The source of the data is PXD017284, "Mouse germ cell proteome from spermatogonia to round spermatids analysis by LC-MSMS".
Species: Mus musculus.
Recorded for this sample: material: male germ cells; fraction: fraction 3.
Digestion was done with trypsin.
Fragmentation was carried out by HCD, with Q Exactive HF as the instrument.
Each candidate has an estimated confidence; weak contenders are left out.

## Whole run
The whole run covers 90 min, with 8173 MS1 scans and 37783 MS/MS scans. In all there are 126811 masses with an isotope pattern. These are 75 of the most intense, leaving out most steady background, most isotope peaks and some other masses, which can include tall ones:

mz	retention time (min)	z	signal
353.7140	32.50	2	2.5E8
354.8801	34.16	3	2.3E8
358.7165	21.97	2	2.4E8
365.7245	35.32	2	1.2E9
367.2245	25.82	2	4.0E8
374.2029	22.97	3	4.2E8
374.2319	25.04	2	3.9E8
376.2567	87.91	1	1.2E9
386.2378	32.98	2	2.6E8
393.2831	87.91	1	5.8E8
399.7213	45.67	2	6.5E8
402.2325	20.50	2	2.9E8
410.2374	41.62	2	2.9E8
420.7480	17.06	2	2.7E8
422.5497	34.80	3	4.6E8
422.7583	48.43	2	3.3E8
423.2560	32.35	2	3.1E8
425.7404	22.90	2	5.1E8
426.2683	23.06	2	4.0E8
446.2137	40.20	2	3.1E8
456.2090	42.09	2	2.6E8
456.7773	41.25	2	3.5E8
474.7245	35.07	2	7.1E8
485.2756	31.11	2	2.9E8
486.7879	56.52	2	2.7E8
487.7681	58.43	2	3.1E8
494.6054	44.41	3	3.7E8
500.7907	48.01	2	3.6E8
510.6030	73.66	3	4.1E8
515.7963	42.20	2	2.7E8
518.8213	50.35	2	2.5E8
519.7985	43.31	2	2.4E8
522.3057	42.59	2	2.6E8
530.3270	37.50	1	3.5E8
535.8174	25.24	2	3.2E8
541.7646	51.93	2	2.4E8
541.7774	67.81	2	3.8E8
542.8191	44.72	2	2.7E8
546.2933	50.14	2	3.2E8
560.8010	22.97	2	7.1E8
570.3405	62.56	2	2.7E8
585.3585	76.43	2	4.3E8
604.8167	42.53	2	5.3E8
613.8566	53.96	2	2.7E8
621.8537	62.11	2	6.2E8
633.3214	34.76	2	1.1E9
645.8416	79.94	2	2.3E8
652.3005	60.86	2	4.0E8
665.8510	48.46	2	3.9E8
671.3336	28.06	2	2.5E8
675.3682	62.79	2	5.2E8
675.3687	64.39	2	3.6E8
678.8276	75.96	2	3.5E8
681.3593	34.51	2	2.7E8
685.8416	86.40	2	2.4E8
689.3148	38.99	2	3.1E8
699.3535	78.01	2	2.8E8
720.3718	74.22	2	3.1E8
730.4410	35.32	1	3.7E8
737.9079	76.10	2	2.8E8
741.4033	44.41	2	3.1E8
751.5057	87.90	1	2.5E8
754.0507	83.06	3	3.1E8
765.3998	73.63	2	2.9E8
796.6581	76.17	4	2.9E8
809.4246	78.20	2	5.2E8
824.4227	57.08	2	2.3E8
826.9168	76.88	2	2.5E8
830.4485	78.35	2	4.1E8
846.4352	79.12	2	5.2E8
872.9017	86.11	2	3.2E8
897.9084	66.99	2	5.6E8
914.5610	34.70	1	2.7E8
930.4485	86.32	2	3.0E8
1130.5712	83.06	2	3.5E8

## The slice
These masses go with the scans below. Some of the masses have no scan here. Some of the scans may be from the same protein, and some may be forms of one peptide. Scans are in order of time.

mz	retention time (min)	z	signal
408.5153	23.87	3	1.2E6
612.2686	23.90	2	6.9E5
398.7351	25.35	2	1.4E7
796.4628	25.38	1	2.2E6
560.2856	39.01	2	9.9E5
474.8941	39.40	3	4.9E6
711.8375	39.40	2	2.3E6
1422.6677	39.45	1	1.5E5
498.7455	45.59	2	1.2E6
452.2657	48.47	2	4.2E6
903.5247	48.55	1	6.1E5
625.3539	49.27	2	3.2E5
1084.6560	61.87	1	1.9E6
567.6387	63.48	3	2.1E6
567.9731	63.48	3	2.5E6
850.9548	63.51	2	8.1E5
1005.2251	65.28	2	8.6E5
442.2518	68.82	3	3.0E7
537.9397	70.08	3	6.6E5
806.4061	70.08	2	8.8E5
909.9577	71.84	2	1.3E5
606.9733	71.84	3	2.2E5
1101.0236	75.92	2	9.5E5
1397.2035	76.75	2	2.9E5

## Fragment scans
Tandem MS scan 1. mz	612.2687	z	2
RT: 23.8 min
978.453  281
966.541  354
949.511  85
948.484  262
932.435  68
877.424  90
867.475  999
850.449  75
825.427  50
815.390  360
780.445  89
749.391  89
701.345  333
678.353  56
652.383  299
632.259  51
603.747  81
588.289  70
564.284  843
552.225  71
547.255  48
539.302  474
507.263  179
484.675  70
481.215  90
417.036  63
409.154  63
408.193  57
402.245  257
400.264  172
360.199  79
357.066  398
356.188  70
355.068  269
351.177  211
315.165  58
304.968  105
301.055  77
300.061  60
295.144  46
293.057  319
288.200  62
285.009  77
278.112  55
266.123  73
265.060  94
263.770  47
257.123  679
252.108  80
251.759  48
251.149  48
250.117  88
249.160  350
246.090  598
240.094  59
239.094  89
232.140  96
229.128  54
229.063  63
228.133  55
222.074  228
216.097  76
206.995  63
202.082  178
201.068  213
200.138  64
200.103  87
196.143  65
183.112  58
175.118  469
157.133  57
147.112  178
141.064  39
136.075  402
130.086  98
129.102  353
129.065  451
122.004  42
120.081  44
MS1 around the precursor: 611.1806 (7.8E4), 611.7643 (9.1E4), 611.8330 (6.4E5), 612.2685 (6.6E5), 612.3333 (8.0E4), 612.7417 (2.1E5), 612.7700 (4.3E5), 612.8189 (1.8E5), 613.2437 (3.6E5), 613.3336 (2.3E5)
Assignment: MNYNHGFQGR
Estimated confidence: very high
Close rivals: none
Explained peaks: 120.081 (immonium F) | 136.075 (immonium Y) | 175.118 (y1) | 229.063 (b2-NH3) | 232.140 (y2) | 246.090 (b2) | 351.177 (y6++) | 360.199 (y3) | 408.193 (y7++) | 409.154 (b3) | 481.215 (y8-NH3++) | 507.263 (y4) | 547.255 (y5-NH3) | 564.284 (y5) | 603.747 (p-NH3++) | 701.345 (y6) | 815.390 (y7) | 978.453 (y8)
Likely co-fragmented peptide: GAQVSQIHNIR, 2+, precursor 611.83. Ions: 129.065 (b2) | 257.123 (b3) | 288.200 (y2) | 402.245 (y3) | 539.302 (y4) | 652.383 (y5) | 780.445 (y6) | 867.475 (y7) | 966.541 (y8)

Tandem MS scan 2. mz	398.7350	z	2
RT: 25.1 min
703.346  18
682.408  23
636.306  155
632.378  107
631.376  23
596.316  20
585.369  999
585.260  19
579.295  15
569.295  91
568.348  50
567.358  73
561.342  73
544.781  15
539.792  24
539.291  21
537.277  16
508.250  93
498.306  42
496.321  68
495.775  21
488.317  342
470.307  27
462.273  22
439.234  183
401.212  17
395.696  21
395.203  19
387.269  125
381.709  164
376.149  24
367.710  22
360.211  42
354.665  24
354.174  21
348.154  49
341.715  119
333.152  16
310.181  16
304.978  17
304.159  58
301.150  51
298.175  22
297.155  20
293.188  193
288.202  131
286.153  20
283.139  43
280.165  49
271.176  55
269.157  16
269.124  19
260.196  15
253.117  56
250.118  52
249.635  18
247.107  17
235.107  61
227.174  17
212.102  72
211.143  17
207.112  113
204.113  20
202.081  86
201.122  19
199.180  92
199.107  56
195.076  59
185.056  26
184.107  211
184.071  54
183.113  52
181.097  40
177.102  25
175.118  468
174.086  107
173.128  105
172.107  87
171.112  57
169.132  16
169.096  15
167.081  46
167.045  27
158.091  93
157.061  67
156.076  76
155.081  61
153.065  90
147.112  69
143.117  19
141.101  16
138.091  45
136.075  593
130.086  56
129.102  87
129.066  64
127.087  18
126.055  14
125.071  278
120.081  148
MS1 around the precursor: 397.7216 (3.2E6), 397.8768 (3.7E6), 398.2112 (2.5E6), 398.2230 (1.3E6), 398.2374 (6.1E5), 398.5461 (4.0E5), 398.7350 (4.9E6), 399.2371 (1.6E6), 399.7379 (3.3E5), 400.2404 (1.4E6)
Assignment: NPPTVLR
Estimated confidence: very high
Close rivals: none
Explained peaks: 158.091 (y1-NH3) | 175.118 (y1) | 184.107 (a2) | 195.076 (b2-NH3) | 212.102 (b2) | 271.176 (y2-NH3) | 280.165 (int PTV-H2O) | 288.202 (y2) | 293.188 (y5++) | 298.175 (int PTV) | 341.715 (y6++) | 387.269 (y3) | 470.307 (y4-H2O) | 488.317 (y4) | 567.358 (y5-H2O) | 568.348 (y5-NH3) | 585.369 (y5)

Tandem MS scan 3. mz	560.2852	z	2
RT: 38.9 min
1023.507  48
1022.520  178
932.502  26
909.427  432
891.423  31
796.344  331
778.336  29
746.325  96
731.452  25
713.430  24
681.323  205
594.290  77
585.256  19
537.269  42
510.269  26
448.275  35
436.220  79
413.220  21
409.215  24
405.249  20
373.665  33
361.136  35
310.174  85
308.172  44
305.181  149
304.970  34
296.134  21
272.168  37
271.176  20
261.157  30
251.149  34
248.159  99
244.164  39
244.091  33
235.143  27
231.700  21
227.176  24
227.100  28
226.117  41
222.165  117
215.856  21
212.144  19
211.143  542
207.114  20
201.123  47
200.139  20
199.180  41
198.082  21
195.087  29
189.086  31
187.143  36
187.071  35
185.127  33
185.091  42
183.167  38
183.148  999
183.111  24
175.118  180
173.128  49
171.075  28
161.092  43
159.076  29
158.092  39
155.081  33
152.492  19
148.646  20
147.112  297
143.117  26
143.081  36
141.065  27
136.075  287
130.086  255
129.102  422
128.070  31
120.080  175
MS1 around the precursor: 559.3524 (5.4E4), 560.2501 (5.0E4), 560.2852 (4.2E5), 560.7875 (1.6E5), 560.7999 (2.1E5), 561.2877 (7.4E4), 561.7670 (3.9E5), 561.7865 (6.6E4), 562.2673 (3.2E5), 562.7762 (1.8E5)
Assignment: PLLDSGTMGTK
Estimated confidence: very high
Close rivals: none
Explained peaks: 129.102 (y1-H2O) | 130.086 (y1-NH3) | 141.065 (int GT-H2O) | 147.112 (y1) | 159.076 (int GT) | 183.148 (a2) | 199.180 (int LL-CO) | 211.143 (b2) | 227.176 (int LL) | 248.159 (y2) | 305.181 (y3) | 361.136 (int DSGT) | 436.220 (y4) | 537.269 (y5) | 594.290 (y6) | 681.323 (y7) | 778.336 (y8-H2O) | 796.344 (y8) | 891.423 (y9-H2O) | 909.427 (y9) | 1022.520 (y10)

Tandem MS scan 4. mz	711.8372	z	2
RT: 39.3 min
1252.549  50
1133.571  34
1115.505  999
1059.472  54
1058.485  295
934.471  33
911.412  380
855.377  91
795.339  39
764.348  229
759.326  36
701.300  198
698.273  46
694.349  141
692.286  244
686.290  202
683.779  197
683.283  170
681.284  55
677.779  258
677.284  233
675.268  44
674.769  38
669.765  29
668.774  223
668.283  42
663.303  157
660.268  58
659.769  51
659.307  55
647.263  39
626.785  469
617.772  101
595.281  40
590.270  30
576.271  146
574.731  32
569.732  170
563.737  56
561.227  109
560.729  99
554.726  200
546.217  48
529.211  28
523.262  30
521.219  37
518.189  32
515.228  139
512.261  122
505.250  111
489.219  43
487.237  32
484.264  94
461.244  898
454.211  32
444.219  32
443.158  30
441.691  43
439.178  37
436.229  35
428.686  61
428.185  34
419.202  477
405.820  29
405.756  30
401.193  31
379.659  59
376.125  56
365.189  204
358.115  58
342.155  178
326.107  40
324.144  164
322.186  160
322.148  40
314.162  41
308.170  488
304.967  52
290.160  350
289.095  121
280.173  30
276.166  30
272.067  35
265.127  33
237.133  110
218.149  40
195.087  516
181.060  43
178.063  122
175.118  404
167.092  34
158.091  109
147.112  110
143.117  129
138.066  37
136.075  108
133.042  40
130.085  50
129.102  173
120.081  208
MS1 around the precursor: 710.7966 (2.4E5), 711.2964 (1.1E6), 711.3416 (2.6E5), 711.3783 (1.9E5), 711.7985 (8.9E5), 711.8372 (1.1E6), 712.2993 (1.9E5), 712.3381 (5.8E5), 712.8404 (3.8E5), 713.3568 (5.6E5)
Assignment: AVHGFFTSN(deam)NATR
Estimated confidence: very high
Close rivals: none
Explained peaks: 120.081 (immonium F) | 143.117 (a2) | 158.091 (y1-NH3) | 167.092 (int HG-CO) | 175.118 (y1) | 195.087 (int HG) | 237.133 (int VH) | 276.166 (y2) | 280.173 (a3) | 290.160 (b3-H2O) | 308.170 (b3) | 342.155 (int HGF) | 365.189 (b4) | 444.219 (y4-NH3) | 461.244 (y4) | 484.264 (a5) | 489.219 (int HGFF) | 512.261 (b5) | 576.271 (y5) | 626.785 (y11++) | 663.303 (y6) | 764.348 (y7) | 911.412 (y8) | 1058.485 (y9) | 1115.505 (y10)

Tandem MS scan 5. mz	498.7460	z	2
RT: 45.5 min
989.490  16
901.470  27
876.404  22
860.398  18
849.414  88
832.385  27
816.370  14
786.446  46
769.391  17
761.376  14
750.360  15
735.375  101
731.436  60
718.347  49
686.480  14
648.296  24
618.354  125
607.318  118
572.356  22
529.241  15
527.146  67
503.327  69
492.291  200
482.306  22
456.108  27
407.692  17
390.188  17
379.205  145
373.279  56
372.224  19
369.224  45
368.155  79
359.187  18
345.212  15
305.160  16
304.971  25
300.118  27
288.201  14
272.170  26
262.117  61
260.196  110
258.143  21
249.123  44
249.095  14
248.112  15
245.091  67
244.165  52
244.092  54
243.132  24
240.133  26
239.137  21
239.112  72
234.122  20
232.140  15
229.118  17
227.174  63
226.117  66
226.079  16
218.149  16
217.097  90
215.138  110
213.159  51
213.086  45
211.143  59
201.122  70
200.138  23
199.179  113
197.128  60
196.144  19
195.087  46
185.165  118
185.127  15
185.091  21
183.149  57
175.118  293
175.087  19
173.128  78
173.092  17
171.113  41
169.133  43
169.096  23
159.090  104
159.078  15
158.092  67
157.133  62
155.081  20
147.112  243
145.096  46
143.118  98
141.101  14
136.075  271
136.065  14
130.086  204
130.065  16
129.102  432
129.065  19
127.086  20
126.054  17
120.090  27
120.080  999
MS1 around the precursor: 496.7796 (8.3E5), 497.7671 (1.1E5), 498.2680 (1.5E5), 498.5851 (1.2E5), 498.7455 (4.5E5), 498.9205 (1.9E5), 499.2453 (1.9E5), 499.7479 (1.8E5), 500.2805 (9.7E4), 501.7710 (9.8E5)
Assignment: FNQDLGFR
Estimated confidence: very high
Close rivals: none
Explained peaks: 120.080 (immonium F) | 158.092 (y1-NH3) | 175.118 (y1) | 234.122 (a2) | 245.091 (b2-NH3) | 262.117 (b2) | 305.160 (y2-NH3) | 359.187 (y6-H2O++) | 379.205 (y3) | 492.291 (y4) | 607.318 (y5) | 718.347 (y6-NH3) | 735.375 (y6) | 832.385 (y7-NH3) | 849.414 (y7)

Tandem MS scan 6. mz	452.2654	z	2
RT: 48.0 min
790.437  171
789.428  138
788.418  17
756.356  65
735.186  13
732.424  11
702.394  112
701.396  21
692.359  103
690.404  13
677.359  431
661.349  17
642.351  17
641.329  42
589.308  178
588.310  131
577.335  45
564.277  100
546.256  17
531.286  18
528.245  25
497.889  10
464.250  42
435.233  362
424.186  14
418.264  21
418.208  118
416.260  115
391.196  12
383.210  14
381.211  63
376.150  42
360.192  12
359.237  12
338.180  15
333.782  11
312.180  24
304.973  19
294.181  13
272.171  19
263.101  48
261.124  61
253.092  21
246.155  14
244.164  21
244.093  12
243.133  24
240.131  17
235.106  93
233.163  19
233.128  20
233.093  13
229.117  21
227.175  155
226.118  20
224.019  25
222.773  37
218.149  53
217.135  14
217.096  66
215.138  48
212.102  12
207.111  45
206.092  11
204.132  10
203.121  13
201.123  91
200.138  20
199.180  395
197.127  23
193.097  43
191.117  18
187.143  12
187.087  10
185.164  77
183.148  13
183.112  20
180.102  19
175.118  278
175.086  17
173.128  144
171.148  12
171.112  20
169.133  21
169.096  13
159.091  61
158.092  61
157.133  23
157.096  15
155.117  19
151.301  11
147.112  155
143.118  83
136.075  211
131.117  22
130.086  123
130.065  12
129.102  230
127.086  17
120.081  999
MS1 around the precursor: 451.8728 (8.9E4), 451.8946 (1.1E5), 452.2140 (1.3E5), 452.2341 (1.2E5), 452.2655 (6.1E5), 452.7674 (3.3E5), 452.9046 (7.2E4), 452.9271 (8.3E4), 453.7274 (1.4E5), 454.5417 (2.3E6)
Assignment: ILLEPYR
Estimated confidence: very high
Close rivals: none
Explained peaks: 136.075 (immonium Y) | 158.092 (y1-NH3) | 175.118 (y1) | 199.180 (a2) | 227.175 (b2) | 338.180 (y2) | 418.208 (y3-NH3) | 435.233 (y3) | 564.277 (y4) | 677.359 (y5) | 790.437 (y6)

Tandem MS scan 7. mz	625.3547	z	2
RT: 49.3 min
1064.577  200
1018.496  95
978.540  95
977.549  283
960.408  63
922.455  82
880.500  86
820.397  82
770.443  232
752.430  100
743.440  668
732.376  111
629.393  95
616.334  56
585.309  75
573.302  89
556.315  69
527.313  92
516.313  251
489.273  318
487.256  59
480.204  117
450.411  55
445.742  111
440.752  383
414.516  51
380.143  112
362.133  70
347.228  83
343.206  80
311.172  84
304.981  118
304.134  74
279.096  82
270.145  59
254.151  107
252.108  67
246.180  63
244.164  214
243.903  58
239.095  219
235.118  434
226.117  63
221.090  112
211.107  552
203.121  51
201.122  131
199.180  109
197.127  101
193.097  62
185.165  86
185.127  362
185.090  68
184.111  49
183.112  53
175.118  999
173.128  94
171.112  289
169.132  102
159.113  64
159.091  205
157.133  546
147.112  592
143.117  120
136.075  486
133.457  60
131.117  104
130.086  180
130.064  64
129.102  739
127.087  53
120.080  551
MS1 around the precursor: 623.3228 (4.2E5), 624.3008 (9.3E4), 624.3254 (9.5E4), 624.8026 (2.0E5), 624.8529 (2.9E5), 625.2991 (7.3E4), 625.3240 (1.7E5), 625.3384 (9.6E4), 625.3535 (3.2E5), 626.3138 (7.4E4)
Assignment: ALSPHNILLDR isolated at M+1
Estimated confidence: very high
Close rivals: none
Explained peaks: 157.133 (a2) | 175.118 (y1) | 185.127 (b2) | 244.164 (a3) | 254.151 (b3-H2O) | 440.752 (y7++) | 489.273 (y8++) | 516.313 (y4) | 616.334 (p-NH3++) | 629.393 (y5) | 743.440 (y6) | 880.500 (y7) | 977.549 (y8) | 1064.577 (y9)

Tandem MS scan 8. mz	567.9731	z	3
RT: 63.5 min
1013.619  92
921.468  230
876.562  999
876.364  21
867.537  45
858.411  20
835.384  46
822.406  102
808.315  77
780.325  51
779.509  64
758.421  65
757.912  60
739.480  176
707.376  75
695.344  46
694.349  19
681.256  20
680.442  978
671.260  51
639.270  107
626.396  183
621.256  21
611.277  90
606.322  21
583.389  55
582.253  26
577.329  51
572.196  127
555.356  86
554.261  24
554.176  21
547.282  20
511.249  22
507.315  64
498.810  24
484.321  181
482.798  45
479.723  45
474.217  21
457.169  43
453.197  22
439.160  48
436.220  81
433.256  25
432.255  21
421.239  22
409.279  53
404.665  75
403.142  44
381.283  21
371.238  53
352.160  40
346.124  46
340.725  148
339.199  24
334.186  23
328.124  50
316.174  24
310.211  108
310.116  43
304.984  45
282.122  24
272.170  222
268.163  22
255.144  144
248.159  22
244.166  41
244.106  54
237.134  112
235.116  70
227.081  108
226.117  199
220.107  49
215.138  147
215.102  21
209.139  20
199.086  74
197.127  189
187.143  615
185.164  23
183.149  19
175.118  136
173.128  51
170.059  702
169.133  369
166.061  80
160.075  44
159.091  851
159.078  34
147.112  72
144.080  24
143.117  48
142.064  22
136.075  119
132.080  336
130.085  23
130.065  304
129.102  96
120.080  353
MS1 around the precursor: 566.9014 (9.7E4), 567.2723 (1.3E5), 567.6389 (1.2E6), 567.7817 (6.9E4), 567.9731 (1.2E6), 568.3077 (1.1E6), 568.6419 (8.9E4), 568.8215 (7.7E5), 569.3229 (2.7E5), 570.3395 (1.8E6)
Assignment: WGTEDVHPVPVLVPR isolated at M+1
Estimated confidence: very high
Close rivals: none
Explained peaks: 159.091 (immonium W) | 175.118 (y1) | 244.106 (b2) | 255.144 (y2-NH3) | 272.170 (y2) | 310.211 (int PVL) | 334.186 (int VHP) | 340.725 (y6++) | 346.124 (int TED) | 352.160 (int DVH) | 371.238 (y3) | 403.142 (int GTED) | 409.279 (int VPVL) | 433.256 (int VHPV) | 484.321 (y4) | 507.315 (y9++) | 583.389 (y5) | 680.442 (y6) | 757.912 (y14++) | 779.509 (y7) | 876.562 (y8) | 1013.619 (y9)

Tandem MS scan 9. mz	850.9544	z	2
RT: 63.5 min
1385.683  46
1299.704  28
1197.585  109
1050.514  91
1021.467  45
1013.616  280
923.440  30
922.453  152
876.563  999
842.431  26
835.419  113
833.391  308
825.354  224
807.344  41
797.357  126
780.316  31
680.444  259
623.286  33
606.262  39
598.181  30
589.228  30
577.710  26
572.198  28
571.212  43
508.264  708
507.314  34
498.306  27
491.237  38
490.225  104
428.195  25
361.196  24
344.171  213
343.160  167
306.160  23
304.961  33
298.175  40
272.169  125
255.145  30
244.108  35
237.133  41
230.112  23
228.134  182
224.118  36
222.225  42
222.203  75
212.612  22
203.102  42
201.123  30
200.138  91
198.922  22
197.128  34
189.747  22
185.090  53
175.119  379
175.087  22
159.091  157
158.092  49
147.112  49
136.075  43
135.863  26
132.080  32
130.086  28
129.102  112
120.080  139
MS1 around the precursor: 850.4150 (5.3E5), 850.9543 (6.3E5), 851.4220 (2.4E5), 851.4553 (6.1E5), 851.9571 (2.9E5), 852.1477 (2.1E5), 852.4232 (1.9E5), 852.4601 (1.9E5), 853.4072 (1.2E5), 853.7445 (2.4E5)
Assignment: WGTEDVHPVPVLVPR
Estimated confidence: very high
Close rivals: none
Explained peaks: 158.092 (y1-NH3) | 159.091 (immonium W) | 175.119 (y1) | 197.128 (int PV) | 237.133 (int VH) | 244.108 (b2) | 255.145 (y2-NH3) | 272.169 (y2) | 507.314 (y9++) | 571.212 (b5-H2O) | 589.228 (b5) | 680.444 (y6) | 797.357 (a7) | 807.344 (b7-H2O) | 825.354 (b7) | 842.431 (p-NH3++) | 876.563 (y8) | 1013.616 (y9) | 1021.467 (b9)

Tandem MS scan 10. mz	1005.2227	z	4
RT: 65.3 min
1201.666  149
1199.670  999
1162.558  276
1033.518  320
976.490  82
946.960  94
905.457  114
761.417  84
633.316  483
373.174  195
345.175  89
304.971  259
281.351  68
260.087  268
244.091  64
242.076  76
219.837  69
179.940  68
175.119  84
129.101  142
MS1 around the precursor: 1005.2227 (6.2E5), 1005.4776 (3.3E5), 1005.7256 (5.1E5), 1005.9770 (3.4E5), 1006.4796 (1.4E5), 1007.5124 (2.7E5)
Assignment: DSGLLGYQHGPIHMTN(deam)LGTGFSSQNEIEGAGSKPASSSGK
Estimated confidence: very low
Close rivals: DSGLLGYQHGPIHMTNLGTGFSSQN(deam)EIEGAGSKPASSSGK, very low; DSGLLGYQ(deam)HGPIHMTNLGTGFSSQNEIEGAGSKPASSSGK, very low; DSGLLGYQHGPIHMTNLGTGFSSQ(deam)NEIEGAGSKPASSSGK, very low
Explained peaks (first sequence): 129.101 (y1-H2O) | 242.076 (b3-H2O) | 244.091 (int NE) | 260.087 (b3) | 345.175 (y12+++) | 373.174 (b4) | 633.316 (y7) | 761.417 (y8) | 905.457 (y10) | 946.960 (b18++) | 976.490 (y11) | 1033.518 (y12) | 1162.558 (y13)

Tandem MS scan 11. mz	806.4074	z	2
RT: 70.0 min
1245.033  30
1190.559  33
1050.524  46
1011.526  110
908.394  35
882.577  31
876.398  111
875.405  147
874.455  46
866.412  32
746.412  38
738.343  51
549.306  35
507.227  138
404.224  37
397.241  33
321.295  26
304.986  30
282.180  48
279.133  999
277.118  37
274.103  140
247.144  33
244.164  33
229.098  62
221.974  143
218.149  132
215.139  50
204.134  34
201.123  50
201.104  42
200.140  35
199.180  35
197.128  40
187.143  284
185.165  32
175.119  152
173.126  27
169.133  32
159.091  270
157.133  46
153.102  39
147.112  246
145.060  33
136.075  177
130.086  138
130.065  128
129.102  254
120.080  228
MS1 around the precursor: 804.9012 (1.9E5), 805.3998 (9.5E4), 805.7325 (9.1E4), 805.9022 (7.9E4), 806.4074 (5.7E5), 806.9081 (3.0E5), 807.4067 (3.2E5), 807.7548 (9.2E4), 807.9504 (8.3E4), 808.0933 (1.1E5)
Assignment: SGEVDLHQLASAWAK
Estimated confidence: very high
Close rivals: none
Explained peaks: 129.102 (y1-H2O) | 130.086 (y1-NH3) | 145.060 (b2) | 147.112 (y1) | 159.091 (immonium W) | 200.140 (y2-H2O) | 201.123 (y2-NH3) | 218.149 (y2) | 274.103 (b3) | 404.224 (y3) | 738.343 (b7) | 746.412 (y7) | 866.412 (b8) | 1011.526 (y9) | 1050.524 (b10) | 1190.559 (b12-H2O)

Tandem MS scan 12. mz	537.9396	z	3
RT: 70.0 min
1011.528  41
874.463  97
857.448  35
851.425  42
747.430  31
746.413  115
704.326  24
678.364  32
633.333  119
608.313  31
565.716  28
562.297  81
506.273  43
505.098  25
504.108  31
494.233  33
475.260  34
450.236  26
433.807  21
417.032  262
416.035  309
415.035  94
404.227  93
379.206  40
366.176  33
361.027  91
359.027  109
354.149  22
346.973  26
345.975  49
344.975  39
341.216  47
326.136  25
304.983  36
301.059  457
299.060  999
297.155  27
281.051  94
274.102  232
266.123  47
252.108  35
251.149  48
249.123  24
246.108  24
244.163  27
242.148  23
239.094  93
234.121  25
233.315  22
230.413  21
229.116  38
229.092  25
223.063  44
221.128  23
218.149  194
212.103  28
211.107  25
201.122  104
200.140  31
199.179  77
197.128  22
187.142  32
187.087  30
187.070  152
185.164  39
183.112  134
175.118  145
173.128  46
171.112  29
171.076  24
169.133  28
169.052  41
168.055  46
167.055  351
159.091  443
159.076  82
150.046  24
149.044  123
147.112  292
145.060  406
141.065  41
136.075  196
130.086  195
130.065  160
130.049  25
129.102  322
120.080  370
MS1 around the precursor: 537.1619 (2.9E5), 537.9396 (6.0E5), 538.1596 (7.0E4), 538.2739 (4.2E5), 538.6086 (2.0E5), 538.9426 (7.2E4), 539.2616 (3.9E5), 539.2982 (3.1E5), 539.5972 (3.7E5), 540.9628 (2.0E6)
The same neutral mass as scan 11, at another charge and at about the same time. Shared peaks include scan 11's b2, b3, y1, y2, y3, y7 and y9.
Assignment: SGEVDLHQLASAWAK
Estimated confidence: very high
Close rivals: none
Explained peaks: 129.102 (y1-H2O) | 130.086 (y1-NH3) | 145.060 (b2) | 147.112 (y1) | 159.091 (immonium W) | 200.140 (y2-H2O) | 201.122 (y2-NH3) | 218.149 (y2) | 246.108 (a3) | 274.102 (b3) | 366.176 (int DLH) | 379.206 (int LHQ) | 404.227 (y3) | 475.260 (y4) | 494.233 (int DLHQ) | 506.273 (y9++) | 562.297 (y5) | 633.333 (y6) | 746.413 (y7) | 857.448 (y8-NH3) | 874.463 (y8) | 1011.528 (y9)

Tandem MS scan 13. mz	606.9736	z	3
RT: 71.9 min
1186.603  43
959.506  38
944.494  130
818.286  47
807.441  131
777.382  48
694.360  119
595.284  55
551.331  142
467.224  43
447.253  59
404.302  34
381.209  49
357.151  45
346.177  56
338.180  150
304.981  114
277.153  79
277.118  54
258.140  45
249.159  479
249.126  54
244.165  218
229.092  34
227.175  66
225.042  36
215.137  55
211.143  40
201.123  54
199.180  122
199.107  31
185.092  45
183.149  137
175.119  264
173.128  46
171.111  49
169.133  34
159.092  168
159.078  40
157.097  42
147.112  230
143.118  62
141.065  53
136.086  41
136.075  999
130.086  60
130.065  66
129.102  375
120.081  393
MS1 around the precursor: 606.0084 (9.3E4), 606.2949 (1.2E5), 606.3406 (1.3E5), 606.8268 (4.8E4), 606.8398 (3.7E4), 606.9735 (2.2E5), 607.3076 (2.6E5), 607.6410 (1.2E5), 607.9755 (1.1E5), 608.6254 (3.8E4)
Assignment: YINNQLEHLVQEYR
Estimated confidence: very high
Close rivals: none
Explained peaks: 136.075 (immonium Y) | 175.119 (y1) | 229.092 (int NN) | 249.159 (a2) | 277.153 (b2) | 338.180 (y2) | 357.151 (int NNQ) | 467.224 (y3) | 595.284 (y4) | 694.360 (y5) | 807.441 (y6) | 944.494 (y7) | 1186.603 (y9)

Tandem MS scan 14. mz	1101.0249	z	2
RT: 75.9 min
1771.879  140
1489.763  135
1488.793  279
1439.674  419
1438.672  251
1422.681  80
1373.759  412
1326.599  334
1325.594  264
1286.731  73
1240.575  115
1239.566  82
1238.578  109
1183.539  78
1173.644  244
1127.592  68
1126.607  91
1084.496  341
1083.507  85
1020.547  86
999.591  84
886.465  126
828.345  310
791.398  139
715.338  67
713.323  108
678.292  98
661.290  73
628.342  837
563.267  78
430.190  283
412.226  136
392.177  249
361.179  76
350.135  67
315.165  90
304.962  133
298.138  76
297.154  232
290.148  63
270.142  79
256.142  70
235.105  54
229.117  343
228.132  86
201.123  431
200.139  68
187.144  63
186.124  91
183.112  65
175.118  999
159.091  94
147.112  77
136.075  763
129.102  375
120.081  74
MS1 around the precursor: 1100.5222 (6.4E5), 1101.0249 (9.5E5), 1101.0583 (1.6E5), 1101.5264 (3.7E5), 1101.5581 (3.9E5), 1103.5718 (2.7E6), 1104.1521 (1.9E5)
Assignment: DLFANTVLSGGSTM(ox)YPGIADR
Estimated confidence: high
Close rivals: none
Explained peaks: 120.081 (immonium F) | 136.075 (immonium Y) | 175.118 (y1) | 201.123 (a2) | 229.117 (b2) | 290.148 (y2) | 297.154 (int NTV-H2O) | 315.165 (int NTV) | 361.179 (y3) | 628.342 (y6) | 791.398 (y7) | 1183.539 (y11) | 1240.575 (y12) | 1422.681 (y14-H2O)

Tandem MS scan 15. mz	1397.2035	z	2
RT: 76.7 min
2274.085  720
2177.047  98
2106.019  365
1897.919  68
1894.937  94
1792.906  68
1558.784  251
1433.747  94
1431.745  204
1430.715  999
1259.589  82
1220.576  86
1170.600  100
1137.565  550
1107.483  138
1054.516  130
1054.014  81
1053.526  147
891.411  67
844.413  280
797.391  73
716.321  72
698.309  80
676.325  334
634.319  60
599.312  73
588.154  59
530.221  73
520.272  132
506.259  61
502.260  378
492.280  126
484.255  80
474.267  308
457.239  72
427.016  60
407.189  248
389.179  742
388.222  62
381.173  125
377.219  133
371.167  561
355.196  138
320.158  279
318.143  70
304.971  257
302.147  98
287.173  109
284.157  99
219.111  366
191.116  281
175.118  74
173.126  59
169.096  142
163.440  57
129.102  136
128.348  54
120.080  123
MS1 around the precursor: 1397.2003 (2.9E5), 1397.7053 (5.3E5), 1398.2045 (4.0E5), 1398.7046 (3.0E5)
Assignment: AFTSLPAPDTSFKPLLSEEQQEMVK
Estimated confidence: high
Close rivals: none
Explained peaks: 120.080 (immonium F) | 129.102 (y1-H2O) | 169.096 (int PA) | 191.116 (a2) | 219.111 (b2) | 302.147 (b3-H2O) | 320.158 (b3) | 377.219 (y3) | 381.173 (int PAPD) | 389.179 (b4-H2O) | 407.189 (b4) | 492.280 (a5) | 502.260 (b5-H2O) | 506.259 (y4) | 520.272 (b5) | 599.312 (b6-H2O) | 634.319 (y5) | 676.325 (int PDTSFK) | 891.411 (y7) | 1053.526 (y18++) | 1107.483 (y9) | 1137.565 (y20++) | 1220.576 (y10) | 1430.715 (y12) | 1558.784 (y13) | 1792.906 (y15) | 2106.019 (y18) | 2177.047 (y19) | 2274.085 (y20)

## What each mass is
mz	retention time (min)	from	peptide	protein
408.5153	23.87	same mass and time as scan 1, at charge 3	MNYNHGFQGR	Nxf2
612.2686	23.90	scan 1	MNYNHGFQGR	Nxf2
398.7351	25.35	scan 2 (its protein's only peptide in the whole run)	NPPTVLR	Rrs1 (rests on one peptide)
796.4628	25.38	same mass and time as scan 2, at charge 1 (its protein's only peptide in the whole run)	NPPTVLR	Rrs1 (rests on one peptide)
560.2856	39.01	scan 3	PLLDSGTMGTK	Uba6
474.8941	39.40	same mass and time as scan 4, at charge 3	AVHGFFTSN(deam)NATR	Psmd3
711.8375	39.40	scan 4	AVHGFFTSN(deam)NATR	Psmd3
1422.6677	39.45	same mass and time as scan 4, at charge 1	AVHGFFTSN(deam)NATR	Psmd3
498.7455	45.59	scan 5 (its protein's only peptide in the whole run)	FNQDLGFR	Abtb2 (rests on one peptide)
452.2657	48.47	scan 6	ILLEPYR	Ggps1
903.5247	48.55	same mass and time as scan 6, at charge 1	ILLEPYR	Ggps1
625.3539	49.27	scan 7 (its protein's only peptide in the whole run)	ALSPHNILLDR isolated at M+1	Tbck (rests on one peptide)
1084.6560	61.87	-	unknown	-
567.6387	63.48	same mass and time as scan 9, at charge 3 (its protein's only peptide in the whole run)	WGTEDVHPVPVLVPR	Rhox7b (rests on one peptide)
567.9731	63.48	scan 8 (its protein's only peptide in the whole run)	WGTEDVHPVPVLVPR isolated at M+1	Rhox7b (rests on one peptide)
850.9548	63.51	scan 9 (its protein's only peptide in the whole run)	WGTEDVHPVPVLVPR	Rhox7b (rests on one peptide)
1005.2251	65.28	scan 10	DSGLLGYQHGPIHMTN(deam)LGTGFSSQNEIEGAGSKPASSSGK (only a guess)	Khdc4, if the peptide is right
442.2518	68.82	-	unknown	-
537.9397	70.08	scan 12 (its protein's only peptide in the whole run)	SGEVDLHQLASAWAK	Ferry3 (rests on one peptide)
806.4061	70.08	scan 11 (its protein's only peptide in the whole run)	SGEVDLHQLASAWAK	Ferry3 (rests on one peptide)
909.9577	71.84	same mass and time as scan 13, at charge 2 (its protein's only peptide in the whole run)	YINNQLEHLVQEYR	Ift57 (rests on one peptide)
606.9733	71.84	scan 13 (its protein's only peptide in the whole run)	YINNQLEHLVQEYR	Ift57 (rests on one peptide)
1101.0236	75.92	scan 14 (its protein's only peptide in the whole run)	DLFANTVLSGGSTM(ox)YPGIADR	Actbl2 (rests on one peptide)
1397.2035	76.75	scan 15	AFTSLPAPDTSFKPLLSEEQQEMVK	Nxf2

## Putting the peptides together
- Scans 1 and 15: 2 peptides of Tip-associated protein (Nxf2, Q4ZGD8). These scans cover residues 47-56 and 621-645 of its 691 residues.